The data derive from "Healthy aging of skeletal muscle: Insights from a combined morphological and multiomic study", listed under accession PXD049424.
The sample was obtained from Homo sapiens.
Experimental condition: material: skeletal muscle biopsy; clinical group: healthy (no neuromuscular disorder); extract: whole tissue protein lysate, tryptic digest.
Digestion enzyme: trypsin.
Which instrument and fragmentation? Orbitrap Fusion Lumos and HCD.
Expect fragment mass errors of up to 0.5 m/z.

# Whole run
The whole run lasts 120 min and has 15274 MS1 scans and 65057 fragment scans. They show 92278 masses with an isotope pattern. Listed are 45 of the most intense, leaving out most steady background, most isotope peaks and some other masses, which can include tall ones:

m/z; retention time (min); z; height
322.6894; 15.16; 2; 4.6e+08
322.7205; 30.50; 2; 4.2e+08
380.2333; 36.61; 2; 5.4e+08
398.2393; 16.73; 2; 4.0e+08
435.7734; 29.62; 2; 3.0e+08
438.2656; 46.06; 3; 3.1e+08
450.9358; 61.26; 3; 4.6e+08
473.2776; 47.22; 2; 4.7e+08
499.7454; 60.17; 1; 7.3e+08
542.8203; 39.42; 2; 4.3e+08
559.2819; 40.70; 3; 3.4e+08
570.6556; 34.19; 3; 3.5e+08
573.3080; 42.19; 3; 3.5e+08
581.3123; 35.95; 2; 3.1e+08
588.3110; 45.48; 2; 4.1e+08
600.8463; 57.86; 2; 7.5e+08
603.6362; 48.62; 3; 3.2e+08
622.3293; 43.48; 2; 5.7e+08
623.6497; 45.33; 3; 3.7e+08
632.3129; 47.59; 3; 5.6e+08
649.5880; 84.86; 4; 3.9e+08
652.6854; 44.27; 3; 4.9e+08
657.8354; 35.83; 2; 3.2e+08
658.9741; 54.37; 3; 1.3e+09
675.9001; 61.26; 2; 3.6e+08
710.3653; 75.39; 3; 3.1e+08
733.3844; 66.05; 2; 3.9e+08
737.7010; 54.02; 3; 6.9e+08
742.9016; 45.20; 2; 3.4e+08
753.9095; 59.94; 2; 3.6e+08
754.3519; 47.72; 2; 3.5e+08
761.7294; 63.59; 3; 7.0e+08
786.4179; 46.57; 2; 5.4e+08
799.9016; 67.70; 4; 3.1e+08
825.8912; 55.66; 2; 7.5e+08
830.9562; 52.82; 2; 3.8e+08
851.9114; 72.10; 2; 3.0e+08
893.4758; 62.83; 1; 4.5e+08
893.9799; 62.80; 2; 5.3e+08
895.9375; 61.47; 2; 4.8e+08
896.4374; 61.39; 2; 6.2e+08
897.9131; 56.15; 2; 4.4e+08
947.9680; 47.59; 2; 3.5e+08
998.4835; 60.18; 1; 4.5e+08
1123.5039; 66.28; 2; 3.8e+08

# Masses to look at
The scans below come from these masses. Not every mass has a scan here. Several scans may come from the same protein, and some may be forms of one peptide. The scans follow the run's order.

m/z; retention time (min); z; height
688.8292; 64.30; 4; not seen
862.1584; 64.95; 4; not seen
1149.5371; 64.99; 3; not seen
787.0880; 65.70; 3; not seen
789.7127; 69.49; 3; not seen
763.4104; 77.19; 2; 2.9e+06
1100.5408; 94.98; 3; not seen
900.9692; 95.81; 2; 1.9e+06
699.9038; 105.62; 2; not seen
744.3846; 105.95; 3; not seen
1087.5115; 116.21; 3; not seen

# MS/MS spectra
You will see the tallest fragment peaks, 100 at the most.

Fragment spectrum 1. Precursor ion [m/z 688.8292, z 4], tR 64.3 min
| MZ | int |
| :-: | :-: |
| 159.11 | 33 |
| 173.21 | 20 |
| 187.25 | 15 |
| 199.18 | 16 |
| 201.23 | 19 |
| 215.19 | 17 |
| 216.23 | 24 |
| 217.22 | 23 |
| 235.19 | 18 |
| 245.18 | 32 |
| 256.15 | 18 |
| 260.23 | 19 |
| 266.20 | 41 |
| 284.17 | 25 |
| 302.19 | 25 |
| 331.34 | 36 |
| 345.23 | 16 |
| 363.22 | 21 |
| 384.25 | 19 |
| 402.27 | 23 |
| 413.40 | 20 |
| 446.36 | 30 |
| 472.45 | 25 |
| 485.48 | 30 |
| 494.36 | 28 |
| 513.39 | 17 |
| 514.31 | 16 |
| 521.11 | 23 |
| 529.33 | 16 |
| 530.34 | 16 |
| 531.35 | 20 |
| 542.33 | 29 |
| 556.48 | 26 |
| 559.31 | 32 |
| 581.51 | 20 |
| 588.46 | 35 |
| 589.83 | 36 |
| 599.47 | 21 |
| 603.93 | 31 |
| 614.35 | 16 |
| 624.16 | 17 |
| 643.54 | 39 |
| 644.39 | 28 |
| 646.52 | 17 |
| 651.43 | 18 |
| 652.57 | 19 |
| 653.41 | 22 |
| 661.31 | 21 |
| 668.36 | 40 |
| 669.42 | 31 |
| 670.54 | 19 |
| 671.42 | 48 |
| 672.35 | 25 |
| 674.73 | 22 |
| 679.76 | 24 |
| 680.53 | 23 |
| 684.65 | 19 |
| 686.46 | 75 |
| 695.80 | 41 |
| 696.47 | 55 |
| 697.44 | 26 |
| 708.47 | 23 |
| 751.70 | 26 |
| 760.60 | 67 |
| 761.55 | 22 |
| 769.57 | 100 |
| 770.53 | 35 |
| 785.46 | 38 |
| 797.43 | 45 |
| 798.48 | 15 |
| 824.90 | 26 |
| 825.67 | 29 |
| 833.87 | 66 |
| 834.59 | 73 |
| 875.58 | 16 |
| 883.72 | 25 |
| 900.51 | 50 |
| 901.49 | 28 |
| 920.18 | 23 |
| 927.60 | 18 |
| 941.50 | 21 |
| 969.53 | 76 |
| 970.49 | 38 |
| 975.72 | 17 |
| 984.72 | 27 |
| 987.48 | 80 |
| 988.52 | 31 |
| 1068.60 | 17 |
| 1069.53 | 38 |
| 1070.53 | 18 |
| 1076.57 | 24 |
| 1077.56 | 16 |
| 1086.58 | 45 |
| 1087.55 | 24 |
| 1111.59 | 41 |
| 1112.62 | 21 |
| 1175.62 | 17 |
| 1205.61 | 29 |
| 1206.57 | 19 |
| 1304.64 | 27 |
Best hit: KVNAEGSVDSVFSQVC[+305.0682]THLDALK
Estimated confidence: highly likely
Protein: Adenylate kinase isoenzyme 1 (AK1, P00568)
Peak assignments: 260.23 (y2), 331.34 (y3), 446.36 (y4), 559.31 (y5), 696.47 (y6), 797.43 (y7), 1205.61 (y8), 1304.64 (y9), 760.60 (y11++), 833.87 (y12++), 883.72 (y13++), 984.72 (y15++), 413.40 (b4), 542.33 (b5), 599.47 (b6), 686.46 (b7), 785.46 (b8), 900.51 (b9), 987.48 (b10), 494.36 (b10++), 1086.58 (b11), 668.36 (b7-H2O), 969.53 (b10-H2O or b16-H2O++), 1068.60 (b11-H2O or y17-H2O++), 684.65 (prec-H2O++++), 697.44 (y6 13C), 798.48 (y7 13C), 901.49 (b9 13C), 988.52 (b10 13C), 1087.55 (b11 13C), 1206.57 (y8 13C)

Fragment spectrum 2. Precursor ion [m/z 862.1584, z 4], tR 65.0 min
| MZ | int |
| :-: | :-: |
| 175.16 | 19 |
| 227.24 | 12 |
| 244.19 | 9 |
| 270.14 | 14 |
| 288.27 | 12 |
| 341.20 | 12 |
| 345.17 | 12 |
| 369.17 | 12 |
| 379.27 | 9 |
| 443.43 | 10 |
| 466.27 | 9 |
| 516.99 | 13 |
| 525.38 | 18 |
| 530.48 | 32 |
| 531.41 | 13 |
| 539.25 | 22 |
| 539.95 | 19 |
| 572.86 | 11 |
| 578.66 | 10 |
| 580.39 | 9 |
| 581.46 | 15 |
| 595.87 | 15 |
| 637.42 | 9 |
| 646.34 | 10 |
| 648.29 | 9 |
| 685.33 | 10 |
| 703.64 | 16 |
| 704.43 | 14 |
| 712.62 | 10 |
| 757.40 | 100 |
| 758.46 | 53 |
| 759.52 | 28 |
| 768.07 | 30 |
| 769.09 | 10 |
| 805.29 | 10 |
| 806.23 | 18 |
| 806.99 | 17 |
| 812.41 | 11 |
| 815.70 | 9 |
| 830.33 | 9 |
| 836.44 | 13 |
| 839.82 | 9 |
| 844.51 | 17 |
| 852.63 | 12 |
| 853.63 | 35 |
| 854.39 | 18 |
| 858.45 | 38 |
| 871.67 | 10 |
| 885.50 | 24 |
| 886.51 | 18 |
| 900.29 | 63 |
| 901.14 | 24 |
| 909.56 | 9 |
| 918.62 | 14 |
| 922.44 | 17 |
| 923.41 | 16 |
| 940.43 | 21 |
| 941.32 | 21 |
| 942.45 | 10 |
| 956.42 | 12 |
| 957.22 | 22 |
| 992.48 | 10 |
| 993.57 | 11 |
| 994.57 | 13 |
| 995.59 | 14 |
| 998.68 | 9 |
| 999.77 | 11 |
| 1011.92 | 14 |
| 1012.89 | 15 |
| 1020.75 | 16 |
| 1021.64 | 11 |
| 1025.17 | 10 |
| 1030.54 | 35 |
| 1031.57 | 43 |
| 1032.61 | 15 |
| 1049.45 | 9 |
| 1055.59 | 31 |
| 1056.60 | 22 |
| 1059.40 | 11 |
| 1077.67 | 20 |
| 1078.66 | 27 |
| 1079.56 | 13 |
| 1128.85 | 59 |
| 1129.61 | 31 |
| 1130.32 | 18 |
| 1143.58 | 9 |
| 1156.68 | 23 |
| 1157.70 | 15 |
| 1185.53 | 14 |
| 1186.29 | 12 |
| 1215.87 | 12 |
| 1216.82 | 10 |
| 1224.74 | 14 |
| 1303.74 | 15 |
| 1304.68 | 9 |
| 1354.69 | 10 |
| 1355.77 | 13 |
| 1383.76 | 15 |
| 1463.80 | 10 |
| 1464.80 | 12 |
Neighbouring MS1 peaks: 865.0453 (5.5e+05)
Best hit: EGSTHNWQHITDQIGMFC[+57.0215]FTGLKPEQVER
Estimated confidence: almost certain
Protein: Aspartate aminotransferase, mitochondrial (GOT2, P00505)
Peak assignments: 175.16 (y1), 757.40 (y6), 379.27 (y6++), 885.50 (y7), 443.43 (y7++), 998.68 (y8), 1055.59 (y9), 1156.68 (y10), 1303.74 (y11), 1463.80 (y12), 871.67 (y14++), 900.29 (y15++), 956.42 (y16++), 1020.75 (y17++), 1128.85 (y19++), 812.41 (b7), 940.43 (b8), 539.25 (b9++), 595.87 (b10++), 646.34 (b11++), 768.07 (b13++), 918.62 (b16++), 1224.74 (b21++), 922.44 (b8-H2O), 909.56 (b16-H2O++), 1049.45 (a9), 758.46 (y6 13C), 1056.60 (y9 13C), 1157.70 (y10 13C), 1304.68 (y11 13C), 1464.80 (y12 13C)

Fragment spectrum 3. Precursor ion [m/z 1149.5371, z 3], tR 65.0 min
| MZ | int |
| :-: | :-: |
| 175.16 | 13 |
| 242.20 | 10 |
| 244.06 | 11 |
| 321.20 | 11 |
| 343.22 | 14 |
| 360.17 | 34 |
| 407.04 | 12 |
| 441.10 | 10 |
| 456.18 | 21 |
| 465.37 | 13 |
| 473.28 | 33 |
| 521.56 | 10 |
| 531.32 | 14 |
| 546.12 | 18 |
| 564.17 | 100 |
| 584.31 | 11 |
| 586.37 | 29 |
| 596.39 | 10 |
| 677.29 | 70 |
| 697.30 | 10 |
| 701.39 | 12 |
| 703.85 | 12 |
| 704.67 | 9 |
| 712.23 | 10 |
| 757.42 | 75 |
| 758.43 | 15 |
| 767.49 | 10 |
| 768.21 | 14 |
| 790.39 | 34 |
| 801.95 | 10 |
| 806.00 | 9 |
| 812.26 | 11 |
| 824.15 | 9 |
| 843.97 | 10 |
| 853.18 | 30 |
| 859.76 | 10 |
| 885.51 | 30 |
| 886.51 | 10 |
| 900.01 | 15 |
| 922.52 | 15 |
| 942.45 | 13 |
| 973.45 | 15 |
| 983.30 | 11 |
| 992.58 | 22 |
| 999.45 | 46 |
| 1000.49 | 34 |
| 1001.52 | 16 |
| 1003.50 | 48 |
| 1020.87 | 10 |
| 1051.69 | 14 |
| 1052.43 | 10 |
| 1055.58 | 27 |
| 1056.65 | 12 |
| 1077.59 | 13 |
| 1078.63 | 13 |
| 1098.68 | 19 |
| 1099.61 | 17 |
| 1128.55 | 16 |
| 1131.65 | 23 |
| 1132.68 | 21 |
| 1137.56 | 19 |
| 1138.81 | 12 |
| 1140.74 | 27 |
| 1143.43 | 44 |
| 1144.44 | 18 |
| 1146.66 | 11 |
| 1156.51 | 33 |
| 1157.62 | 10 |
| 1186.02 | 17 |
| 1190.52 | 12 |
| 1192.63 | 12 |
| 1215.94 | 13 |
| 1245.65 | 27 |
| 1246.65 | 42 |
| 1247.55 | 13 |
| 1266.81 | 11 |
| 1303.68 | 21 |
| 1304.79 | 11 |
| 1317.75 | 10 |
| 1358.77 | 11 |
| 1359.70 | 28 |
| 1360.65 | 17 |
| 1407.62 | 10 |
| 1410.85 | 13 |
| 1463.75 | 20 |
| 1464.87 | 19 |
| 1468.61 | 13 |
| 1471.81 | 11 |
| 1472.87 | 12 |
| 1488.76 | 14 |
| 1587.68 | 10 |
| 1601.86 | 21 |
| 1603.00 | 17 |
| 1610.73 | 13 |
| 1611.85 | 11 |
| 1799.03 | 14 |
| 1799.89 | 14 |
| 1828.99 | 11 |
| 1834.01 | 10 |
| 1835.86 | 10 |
Best hit: EGSTHNWQHITDQIGMFC[+57.0215]FTGLKPEQVER picked at isotope +1
Estimated confidence: about even
Alternative assignments: EGSTHNWQHITDQ[+0.9840]IGMFC[+57.0215]FTGLKPEQVER (less likely); EGSTHNWQ[+0.9840]HITDQIGMFC[+57.0215]FTGLKPEQVER (less likely); EGSTHN[+0.9840]WQHITDQIGMFC[+57.0215]FTGLKPEQVER (less likely)
Protein: Aspartate aminotransferase, mitochondrial (GOT2, P00505)
Peak assignments, taking the likeliest candidate: 175.16 (y1), 531.32 (y4), 757.42 (y6), 885.51 (y7), 1055.58 (y9), 1156.51 (y10), 1303.68 (y11), 1463.75 (y12), 1610.73 (y13), 806.00 (y13++), 900.01 (y15++), 1128.55 (y19++), 790.39 (y20+++), 1317.75 (y22++), 1410.85 (y23++), 812.26 (b7), 1190.52 (b10), 703.85 (b12++), 853.18 (b15++), 1835.86 (b16), 843.97 (b15-H2O++), 1143.43 (prec-H2O+++), 758.43 (y6 13C), 886.51 (y7 13C), 1056.65 (y9 13C), 1157.62 (y10 13C), 1304.79 (y11 13C), 1464.87 (y12 13C), 1611.85 (y13 13C)

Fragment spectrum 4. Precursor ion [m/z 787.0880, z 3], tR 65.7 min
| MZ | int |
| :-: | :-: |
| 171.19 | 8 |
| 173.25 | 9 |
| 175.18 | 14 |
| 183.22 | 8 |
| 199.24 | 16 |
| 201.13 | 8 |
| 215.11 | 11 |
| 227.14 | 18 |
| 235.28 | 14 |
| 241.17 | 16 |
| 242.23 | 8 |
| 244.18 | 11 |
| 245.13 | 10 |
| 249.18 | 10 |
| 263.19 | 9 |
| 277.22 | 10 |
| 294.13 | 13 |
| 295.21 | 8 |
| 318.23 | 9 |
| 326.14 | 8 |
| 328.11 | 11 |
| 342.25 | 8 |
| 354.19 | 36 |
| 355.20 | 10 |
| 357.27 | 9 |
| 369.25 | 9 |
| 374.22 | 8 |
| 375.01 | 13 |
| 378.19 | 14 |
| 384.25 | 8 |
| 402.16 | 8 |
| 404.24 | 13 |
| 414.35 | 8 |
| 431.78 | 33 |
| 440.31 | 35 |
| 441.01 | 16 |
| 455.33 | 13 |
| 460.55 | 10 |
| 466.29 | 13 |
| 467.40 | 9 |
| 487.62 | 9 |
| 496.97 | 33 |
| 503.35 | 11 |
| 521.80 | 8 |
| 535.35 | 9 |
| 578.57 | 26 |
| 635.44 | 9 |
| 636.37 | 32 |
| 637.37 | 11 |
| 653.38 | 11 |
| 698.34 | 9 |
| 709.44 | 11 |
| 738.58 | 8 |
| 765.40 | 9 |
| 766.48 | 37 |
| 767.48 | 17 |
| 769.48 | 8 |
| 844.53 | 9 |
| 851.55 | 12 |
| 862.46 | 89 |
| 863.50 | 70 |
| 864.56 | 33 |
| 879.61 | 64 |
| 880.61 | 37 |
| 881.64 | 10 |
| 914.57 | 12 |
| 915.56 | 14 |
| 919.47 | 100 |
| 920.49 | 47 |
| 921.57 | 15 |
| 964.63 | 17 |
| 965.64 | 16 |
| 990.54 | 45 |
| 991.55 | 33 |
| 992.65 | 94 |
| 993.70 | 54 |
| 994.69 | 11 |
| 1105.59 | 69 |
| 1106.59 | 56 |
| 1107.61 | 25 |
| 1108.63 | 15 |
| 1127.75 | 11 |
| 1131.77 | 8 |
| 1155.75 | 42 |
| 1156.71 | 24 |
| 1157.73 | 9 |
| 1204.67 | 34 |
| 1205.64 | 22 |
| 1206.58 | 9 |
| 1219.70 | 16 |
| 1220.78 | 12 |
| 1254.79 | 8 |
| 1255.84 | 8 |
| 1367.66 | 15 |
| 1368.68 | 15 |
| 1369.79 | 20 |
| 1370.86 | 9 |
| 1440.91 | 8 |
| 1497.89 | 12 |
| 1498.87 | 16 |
Best hit: RIGQPTLLLYVDAGPETMTQR
Estimated confidence: almost certain
Protein: Adenylate kinase isoenzyme 1 (AK1, P00568)
Peak assignments: 175.18 (y1), 404.24 (y3), 535.35 (y4), 636.37 (y5), 765.40 (y6), 862.46 (y7), 431.78 (y7++), 919.47 (y8), 990.54 (y9), 1105.59 (y10), 1204.67 (y11), 1367.66 (y12), 455.33 (b4), 653.38 (b6), 766.48 (b7), 879.61 (b8), 440.31 (b8++), 992.65 (b9), 496.97 (b9++), 1155.75 (b10), 578.57 (b10++), 1254.79 (b11), 1369.79 (b12), 1440.91 (b13), 1497.89 (b14), 635.44 (b6-H2O), 851.55 (a8), 637.37 (y5 13C), 767.48 (b7 13C), 880.61 (b8 13C), 920.49 (y8 13C), 991.55 (y9 13C), 993.70 (b9 13C), 1106.59 (y10 13C), 1156.71 (b10 13C), 1205.64 (y11 13C), 1255.84 (b11 13C), 1368.68 (y12 13C), 1370.86 (b12 13C)

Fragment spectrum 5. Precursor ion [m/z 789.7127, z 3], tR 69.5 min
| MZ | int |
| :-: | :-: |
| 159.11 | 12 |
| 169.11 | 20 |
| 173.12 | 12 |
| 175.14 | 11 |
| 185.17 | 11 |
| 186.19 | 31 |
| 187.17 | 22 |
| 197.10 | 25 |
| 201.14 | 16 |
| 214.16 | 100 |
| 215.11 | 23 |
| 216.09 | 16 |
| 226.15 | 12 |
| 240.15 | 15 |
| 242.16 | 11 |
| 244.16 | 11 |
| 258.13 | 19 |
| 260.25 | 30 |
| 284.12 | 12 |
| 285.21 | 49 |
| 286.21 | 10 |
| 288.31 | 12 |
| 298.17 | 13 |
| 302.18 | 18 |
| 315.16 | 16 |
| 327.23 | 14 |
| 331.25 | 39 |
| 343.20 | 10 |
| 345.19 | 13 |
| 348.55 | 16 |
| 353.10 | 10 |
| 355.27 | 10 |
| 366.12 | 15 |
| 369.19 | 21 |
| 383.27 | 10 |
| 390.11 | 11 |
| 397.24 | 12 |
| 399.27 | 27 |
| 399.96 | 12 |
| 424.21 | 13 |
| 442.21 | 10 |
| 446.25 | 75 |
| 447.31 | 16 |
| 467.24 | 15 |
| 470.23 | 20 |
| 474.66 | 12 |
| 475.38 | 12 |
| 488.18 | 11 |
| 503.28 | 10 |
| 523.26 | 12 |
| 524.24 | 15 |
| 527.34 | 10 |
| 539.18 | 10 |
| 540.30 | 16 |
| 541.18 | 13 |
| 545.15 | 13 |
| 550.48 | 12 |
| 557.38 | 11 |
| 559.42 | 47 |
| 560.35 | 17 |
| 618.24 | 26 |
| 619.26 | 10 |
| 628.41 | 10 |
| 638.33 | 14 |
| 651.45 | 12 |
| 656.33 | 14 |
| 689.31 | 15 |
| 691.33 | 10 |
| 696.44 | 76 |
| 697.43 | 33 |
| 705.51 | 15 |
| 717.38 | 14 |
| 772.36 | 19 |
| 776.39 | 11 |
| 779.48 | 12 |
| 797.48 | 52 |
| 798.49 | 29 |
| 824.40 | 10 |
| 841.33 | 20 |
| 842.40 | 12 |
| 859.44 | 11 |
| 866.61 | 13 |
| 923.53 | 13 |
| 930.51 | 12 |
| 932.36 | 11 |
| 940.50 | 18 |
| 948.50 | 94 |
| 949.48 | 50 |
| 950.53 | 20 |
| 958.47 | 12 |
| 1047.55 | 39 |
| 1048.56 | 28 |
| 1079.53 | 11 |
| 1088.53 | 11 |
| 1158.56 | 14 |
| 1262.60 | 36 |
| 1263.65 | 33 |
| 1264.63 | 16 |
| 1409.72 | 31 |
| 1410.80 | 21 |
Against scan 1, this peptide measures about 385.17 Da lighter. Recurring here: that scan's y2, y3, y4, y5, y6 and y7. Shifted by that mass: that scan's b6 to 214.16 (b2 here).
Best hit: VNAEGSVDSVFSQVC[+47.9847]THLDALK
Estimated confidence: highly likely
Protein: Adenylate kinase isoenzyme 1 (AK1, P00568)
Peak assignments: 260.25 (y2), 331.25 (y3), 446.25 (y4), 559.42 (y5), 696.44 (y6), 797.48 (y7), 399.27 (y7++), 948.50 (y8), 1047.55 (y9), 1262.60 (y11), 1409.72 (y12), 705.51 (y12++), 214.16 (b2), 285.21 (b3), 772.36 (b8), 859.44 (b9), 958.47 (b10), 779.48 (y7-H2O), 1158.56 (y10-NH3), 197.10 (b2-NH3), 397.24 (b4-NH3), 540.30 (b6-H2O), 186.19 (a2), 930.51 (y8-H2O or a10), 447.31 (y4 13C), 560.35 (y5 13C), 697.43 (y6 13C), 949.48 (y8 13C), 1048.56 (y9 13C), 1263.65 (y11 13C), 1410.80 (y12 13C)

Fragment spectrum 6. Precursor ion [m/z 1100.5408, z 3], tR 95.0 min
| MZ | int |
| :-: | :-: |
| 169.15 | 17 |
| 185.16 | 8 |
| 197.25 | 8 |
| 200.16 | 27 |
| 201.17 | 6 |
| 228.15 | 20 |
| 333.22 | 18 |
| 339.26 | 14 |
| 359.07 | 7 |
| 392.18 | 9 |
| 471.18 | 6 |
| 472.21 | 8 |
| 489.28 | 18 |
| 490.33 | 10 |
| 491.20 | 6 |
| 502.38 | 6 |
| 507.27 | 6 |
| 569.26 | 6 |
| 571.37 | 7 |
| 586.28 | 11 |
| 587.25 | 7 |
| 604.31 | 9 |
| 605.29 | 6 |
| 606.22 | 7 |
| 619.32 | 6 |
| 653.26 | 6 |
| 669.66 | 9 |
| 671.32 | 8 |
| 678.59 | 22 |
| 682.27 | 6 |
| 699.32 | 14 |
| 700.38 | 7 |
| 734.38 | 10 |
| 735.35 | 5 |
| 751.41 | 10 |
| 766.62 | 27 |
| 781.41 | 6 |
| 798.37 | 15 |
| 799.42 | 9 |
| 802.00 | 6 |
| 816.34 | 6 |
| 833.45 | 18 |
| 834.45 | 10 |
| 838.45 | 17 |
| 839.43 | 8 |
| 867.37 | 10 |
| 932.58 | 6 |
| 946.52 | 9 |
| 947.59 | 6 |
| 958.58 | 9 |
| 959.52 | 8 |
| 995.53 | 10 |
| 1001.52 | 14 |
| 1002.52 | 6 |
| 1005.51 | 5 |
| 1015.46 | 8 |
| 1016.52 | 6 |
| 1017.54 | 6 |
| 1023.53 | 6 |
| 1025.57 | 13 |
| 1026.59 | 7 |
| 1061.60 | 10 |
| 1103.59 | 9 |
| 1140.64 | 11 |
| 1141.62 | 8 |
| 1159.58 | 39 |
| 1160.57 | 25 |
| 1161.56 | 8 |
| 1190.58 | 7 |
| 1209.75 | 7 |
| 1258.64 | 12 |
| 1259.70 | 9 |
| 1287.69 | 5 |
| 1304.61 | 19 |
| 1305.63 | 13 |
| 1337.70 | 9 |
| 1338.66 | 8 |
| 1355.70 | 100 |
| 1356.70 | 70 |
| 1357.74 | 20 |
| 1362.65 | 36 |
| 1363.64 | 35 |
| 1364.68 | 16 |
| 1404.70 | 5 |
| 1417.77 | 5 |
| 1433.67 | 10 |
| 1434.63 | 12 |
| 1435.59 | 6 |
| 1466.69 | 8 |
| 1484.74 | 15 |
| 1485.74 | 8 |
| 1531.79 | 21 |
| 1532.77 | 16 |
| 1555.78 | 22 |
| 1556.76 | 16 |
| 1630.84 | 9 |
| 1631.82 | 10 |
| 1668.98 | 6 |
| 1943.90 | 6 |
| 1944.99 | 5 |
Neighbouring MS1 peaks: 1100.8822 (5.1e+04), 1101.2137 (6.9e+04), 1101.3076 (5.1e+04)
Best hit: NINEDIVKVDFEDVIAEPVGTYSFDGVWK picked at isotope +1
Estimated confidence: less likely
Alternative assignments: NIN[+0.9840]EDIVKVDFEDVIAEPVGTYSFDGVWK (less likely)
Protein: Caveolin-3 (CAV3, P56539), if the peptide is right
Peak assignments, taking the likeliest candidate: 333.22 (y2), 489.28 (y4), 604.31 (y5), 751.41 (y6), 838.45 (y7), 1001.52 (y8), 1159.58 (y10), 1258.64 (y11), 1355.70 (y12), 678.59 (y12++), 1484.74 (y13), 1555.78 (y14), 1668.98 (y15), 228.15 (b2), 471.18 (b4), 586.28 (b5), 699.32 (b6), 798.37 (b7), 1025.57 (b9), 1140.64 (b10), 1287.69 (b11), 1531.79 (b13), 766.62 (b13++), 1630.84 (b14), 1943.90 (b17), 1434.63 (b26++), 472.21 (y4-NH3), 734.38 (y6-NH3), 1337.70 (y12-H2O), 1466.69 (y13-H2O), 569.26 (b5-NH3), 682.27 (b6-NH3), 781.41 (b7-NH3), 1061.60 (b19-H2O++), 200.16 (a2), 700.38 (b6 13C), 735.35 (y6-NH3 13C), 799.42 (b7 13C), 839.43 (y7 13C), 1002.52 (y8 13C), 1026.59 (b9 13C), 1141.62 (b10 13C), 1160.57 (y10 13C), 1356.70 (y12 13C), 1485.74 (y13 13C), 1532.77 (b13 13C), 1556.76 (y14 13C), 1631.82 (b14 13C), 1944.99 (b17 13C)

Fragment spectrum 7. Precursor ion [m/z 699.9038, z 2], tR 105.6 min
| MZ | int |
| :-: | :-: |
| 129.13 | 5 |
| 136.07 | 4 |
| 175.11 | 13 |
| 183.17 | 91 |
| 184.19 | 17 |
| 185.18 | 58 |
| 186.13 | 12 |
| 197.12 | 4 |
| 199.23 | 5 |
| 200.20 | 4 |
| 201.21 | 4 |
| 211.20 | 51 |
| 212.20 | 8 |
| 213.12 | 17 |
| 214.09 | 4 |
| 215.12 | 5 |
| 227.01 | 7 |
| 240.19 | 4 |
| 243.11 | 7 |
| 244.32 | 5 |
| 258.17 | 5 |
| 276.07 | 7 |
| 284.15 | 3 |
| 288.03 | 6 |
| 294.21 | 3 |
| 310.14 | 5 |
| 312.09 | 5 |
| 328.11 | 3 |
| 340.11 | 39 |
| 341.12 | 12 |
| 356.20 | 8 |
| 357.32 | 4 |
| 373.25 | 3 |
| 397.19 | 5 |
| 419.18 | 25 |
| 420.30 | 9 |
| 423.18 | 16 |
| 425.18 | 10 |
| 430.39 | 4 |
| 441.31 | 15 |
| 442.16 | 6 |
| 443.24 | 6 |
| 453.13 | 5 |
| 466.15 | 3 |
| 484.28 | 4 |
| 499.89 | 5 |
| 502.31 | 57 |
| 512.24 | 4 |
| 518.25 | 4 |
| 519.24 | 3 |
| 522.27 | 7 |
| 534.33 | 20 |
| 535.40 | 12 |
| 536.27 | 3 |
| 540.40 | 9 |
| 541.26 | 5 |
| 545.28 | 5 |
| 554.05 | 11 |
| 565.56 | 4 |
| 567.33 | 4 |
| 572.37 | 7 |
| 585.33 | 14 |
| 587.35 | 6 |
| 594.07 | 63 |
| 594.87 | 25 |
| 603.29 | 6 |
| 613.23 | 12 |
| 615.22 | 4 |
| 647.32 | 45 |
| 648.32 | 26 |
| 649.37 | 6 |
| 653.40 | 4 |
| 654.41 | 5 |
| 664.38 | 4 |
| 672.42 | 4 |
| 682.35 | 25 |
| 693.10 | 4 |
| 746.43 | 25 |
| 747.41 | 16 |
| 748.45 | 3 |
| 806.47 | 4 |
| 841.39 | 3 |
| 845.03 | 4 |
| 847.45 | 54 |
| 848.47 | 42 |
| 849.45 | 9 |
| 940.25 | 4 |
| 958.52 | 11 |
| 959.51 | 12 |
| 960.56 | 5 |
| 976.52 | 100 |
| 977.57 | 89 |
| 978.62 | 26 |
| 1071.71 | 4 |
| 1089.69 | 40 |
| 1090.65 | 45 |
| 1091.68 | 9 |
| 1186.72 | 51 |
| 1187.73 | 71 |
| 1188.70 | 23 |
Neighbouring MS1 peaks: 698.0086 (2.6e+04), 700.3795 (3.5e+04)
Best hit: LVPLETVLDMLR
Estimated confidence: almost certain
Protein: Adenylate kinase isoenzyme 1 (AK1, P00568)
Peak assignments: 175.11 (y1), 419.18 (y3), 647.32 (y5), 746.43 (y6), 847.45 (y7), 976.52 (y8), 1089.69 (y9), 545.28 (y9++), 1186.72 (y10), 594.07 (y10++), 213.12 (b2), 310.14 (b3), 423.18 (b4), 653.40 (b6), 958.52 (y8-H2O), 959.51 (y8-NH3), 185.18 (a2), 534.33 (b5-H2O or y4), 420.30 (y3 13C), 960.56 (y8-NH3 13C)

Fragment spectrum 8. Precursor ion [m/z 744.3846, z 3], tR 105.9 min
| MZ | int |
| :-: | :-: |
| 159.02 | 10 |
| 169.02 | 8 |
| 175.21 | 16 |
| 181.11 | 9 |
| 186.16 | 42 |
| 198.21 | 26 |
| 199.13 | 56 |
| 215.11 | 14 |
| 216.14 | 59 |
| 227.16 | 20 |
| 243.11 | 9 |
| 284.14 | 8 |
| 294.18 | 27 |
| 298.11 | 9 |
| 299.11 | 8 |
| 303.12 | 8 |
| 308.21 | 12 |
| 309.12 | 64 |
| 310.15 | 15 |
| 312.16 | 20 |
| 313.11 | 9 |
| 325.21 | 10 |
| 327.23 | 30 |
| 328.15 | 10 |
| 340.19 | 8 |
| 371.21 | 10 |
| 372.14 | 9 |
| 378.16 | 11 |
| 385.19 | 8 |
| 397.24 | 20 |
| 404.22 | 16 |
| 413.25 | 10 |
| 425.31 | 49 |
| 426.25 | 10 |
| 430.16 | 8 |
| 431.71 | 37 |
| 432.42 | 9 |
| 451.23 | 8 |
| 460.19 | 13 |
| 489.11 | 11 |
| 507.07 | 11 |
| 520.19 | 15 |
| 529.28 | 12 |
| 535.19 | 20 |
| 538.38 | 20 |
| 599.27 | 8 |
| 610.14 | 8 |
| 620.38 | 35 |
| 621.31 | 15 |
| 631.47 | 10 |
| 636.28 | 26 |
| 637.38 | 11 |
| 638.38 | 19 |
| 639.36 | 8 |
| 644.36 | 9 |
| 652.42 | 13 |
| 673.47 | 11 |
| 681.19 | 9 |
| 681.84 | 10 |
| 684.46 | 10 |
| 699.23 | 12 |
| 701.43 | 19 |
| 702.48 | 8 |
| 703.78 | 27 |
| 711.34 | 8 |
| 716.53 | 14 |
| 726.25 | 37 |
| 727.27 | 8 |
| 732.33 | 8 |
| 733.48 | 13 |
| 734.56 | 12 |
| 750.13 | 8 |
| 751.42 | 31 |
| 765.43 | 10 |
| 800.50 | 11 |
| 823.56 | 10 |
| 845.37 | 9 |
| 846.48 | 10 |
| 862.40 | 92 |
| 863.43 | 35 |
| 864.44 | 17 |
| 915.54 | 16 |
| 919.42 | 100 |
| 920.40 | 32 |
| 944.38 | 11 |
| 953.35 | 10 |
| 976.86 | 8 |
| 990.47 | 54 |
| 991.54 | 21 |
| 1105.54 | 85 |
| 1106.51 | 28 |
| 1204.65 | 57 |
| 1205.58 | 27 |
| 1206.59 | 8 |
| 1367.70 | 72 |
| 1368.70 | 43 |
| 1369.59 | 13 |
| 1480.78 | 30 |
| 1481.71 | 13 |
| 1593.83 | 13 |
Best hit: no peptide assigned

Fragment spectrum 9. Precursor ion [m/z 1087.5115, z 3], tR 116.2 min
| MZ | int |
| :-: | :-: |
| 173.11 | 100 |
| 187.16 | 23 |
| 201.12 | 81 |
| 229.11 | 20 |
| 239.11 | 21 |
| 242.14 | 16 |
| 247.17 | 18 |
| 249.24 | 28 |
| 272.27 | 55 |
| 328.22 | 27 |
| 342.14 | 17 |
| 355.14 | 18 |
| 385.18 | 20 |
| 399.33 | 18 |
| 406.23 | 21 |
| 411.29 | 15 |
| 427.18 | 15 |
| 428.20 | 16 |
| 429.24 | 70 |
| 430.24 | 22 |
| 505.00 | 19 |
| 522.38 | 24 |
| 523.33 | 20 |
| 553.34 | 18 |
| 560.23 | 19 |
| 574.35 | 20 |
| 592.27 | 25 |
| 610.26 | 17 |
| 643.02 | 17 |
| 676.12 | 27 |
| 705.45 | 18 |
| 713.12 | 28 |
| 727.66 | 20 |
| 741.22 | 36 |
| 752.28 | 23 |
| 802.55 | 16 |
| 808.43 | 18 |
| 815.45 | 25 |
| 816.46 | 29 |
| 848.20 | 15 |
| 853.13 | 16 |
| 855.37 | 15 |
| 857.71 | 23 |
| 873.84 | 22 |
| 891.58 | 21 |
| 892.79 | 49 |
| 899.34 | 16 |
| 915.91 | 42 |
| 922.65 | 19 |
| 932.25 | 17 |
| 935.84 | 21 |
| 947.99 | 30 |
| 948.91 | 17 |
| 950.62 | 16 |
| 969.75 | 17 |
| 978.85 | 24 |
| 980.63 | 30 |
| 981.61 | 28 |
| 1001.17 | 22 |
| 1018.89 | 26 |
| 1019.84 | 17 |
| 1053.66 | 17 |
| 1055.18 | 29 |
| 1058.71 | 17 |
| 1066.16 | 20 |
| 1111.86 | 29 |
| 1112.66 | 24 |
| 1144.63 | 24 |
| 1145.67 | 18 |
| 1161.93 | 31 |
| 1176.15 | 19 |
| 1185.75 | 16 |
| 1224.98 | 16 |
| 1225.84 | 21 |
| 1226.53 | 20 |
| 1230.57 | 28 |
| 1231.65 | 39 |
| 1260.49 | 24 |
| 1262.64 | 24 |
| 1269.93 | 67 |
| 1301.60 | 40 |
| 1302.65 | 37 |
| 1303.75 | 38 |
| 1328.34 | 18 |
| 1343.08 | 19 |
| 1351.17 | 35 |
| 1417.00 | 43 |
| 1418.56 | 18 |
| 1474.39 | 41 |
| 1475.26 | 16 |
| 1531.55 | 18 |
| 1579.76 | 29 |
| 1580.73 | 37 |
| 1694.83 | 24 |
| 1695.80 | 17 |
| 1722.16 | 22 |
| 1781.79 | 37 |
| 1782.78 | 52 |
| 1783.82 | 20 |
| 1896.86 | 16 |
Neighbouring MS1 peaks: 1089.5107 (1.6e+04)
Best hit: SLIDMYSEVLDVLSDYDASYN[+0.9840]TQDHLPR
Estimated confidence: less likely
Alternative assignments: SLIDMYSEVLDVLSDYDASYNTQ[+0.9840]DHLPR (less likely); SLIDMYSEVLDVLSDYDASYNTQDHLPR picked at isotope +1 (less likely)
Protein: Dynamin-like GTPase OPA1, mitochondrial (OPA1, O60313)
Peak assignments, taking the likeliest candidate: 272.27 (y2), 385.18 (y3), 522.38 (y4), 1144.63 (y9), 1231.65 (y10), 1302.65 (y11), 1580.73 (y13), 1782.78 (y15), 1161.93 (y20++), 1269.93 (y22++), 1351.17 (y23++), 1417.00 (y24++), 1474.39 (y25++), 201.12 (b2), 429.24 (b4), 560.23 (b5), 922.65 (b16++), 411.29 (b4-H2O), 705.45 (b6-H2O), 1303.75 (b23-H2O++), 173.11 (a2), 430.24 (b4 13C), 1145.67 (y9 13C), 1783.82 (y15 13C)

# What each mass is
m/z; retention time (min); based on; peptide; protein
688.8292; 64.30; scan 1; KVNAEGSVDSVFSQVC[+305.0682]THLDALK; AK1
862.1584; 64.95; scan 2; EGSTHNWQHITDQIGMFC[+57.0215]FTGLKPEQVER; GOT2
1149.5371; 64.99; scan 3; EGSTHNWQHITDQIGMFC[+57.0215]FTGLKPEQVER picked at isotope +1 (modification uncertain); GOT2
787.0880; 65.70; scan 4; RIGQPTLLLYVDAGPETMTQR; AK1
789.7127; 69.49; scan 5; VNAEGSVDSVFSQVC[+47.9847]THLDALK; AK1
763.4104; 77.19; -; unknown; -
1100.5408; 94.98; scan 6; NINEDIVKVDFEDVIAEPVGTYSFDGVWK picked at isotope +1 (only a guess); CAV3, if the peptide is right
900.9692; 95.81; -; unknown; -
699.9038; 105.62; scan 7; LVPLETVLDMLR; AK1
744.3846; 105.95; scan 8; unknown; -
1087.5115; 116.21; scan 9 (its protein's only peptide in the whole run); SLIDMYSEVLDVLSDYDASYN[+0.9840]TQDHLPR (modification uncertain); OPA1 (rests on one peptide)

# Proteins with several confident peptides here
- Scans 1, 4, 5 and 7: 4 peptides of Adenylate kinase isoenzyme 1 (AK1, P00568). These scans cover residues 66-77, 108-128 and 172-194 of its 194 residues.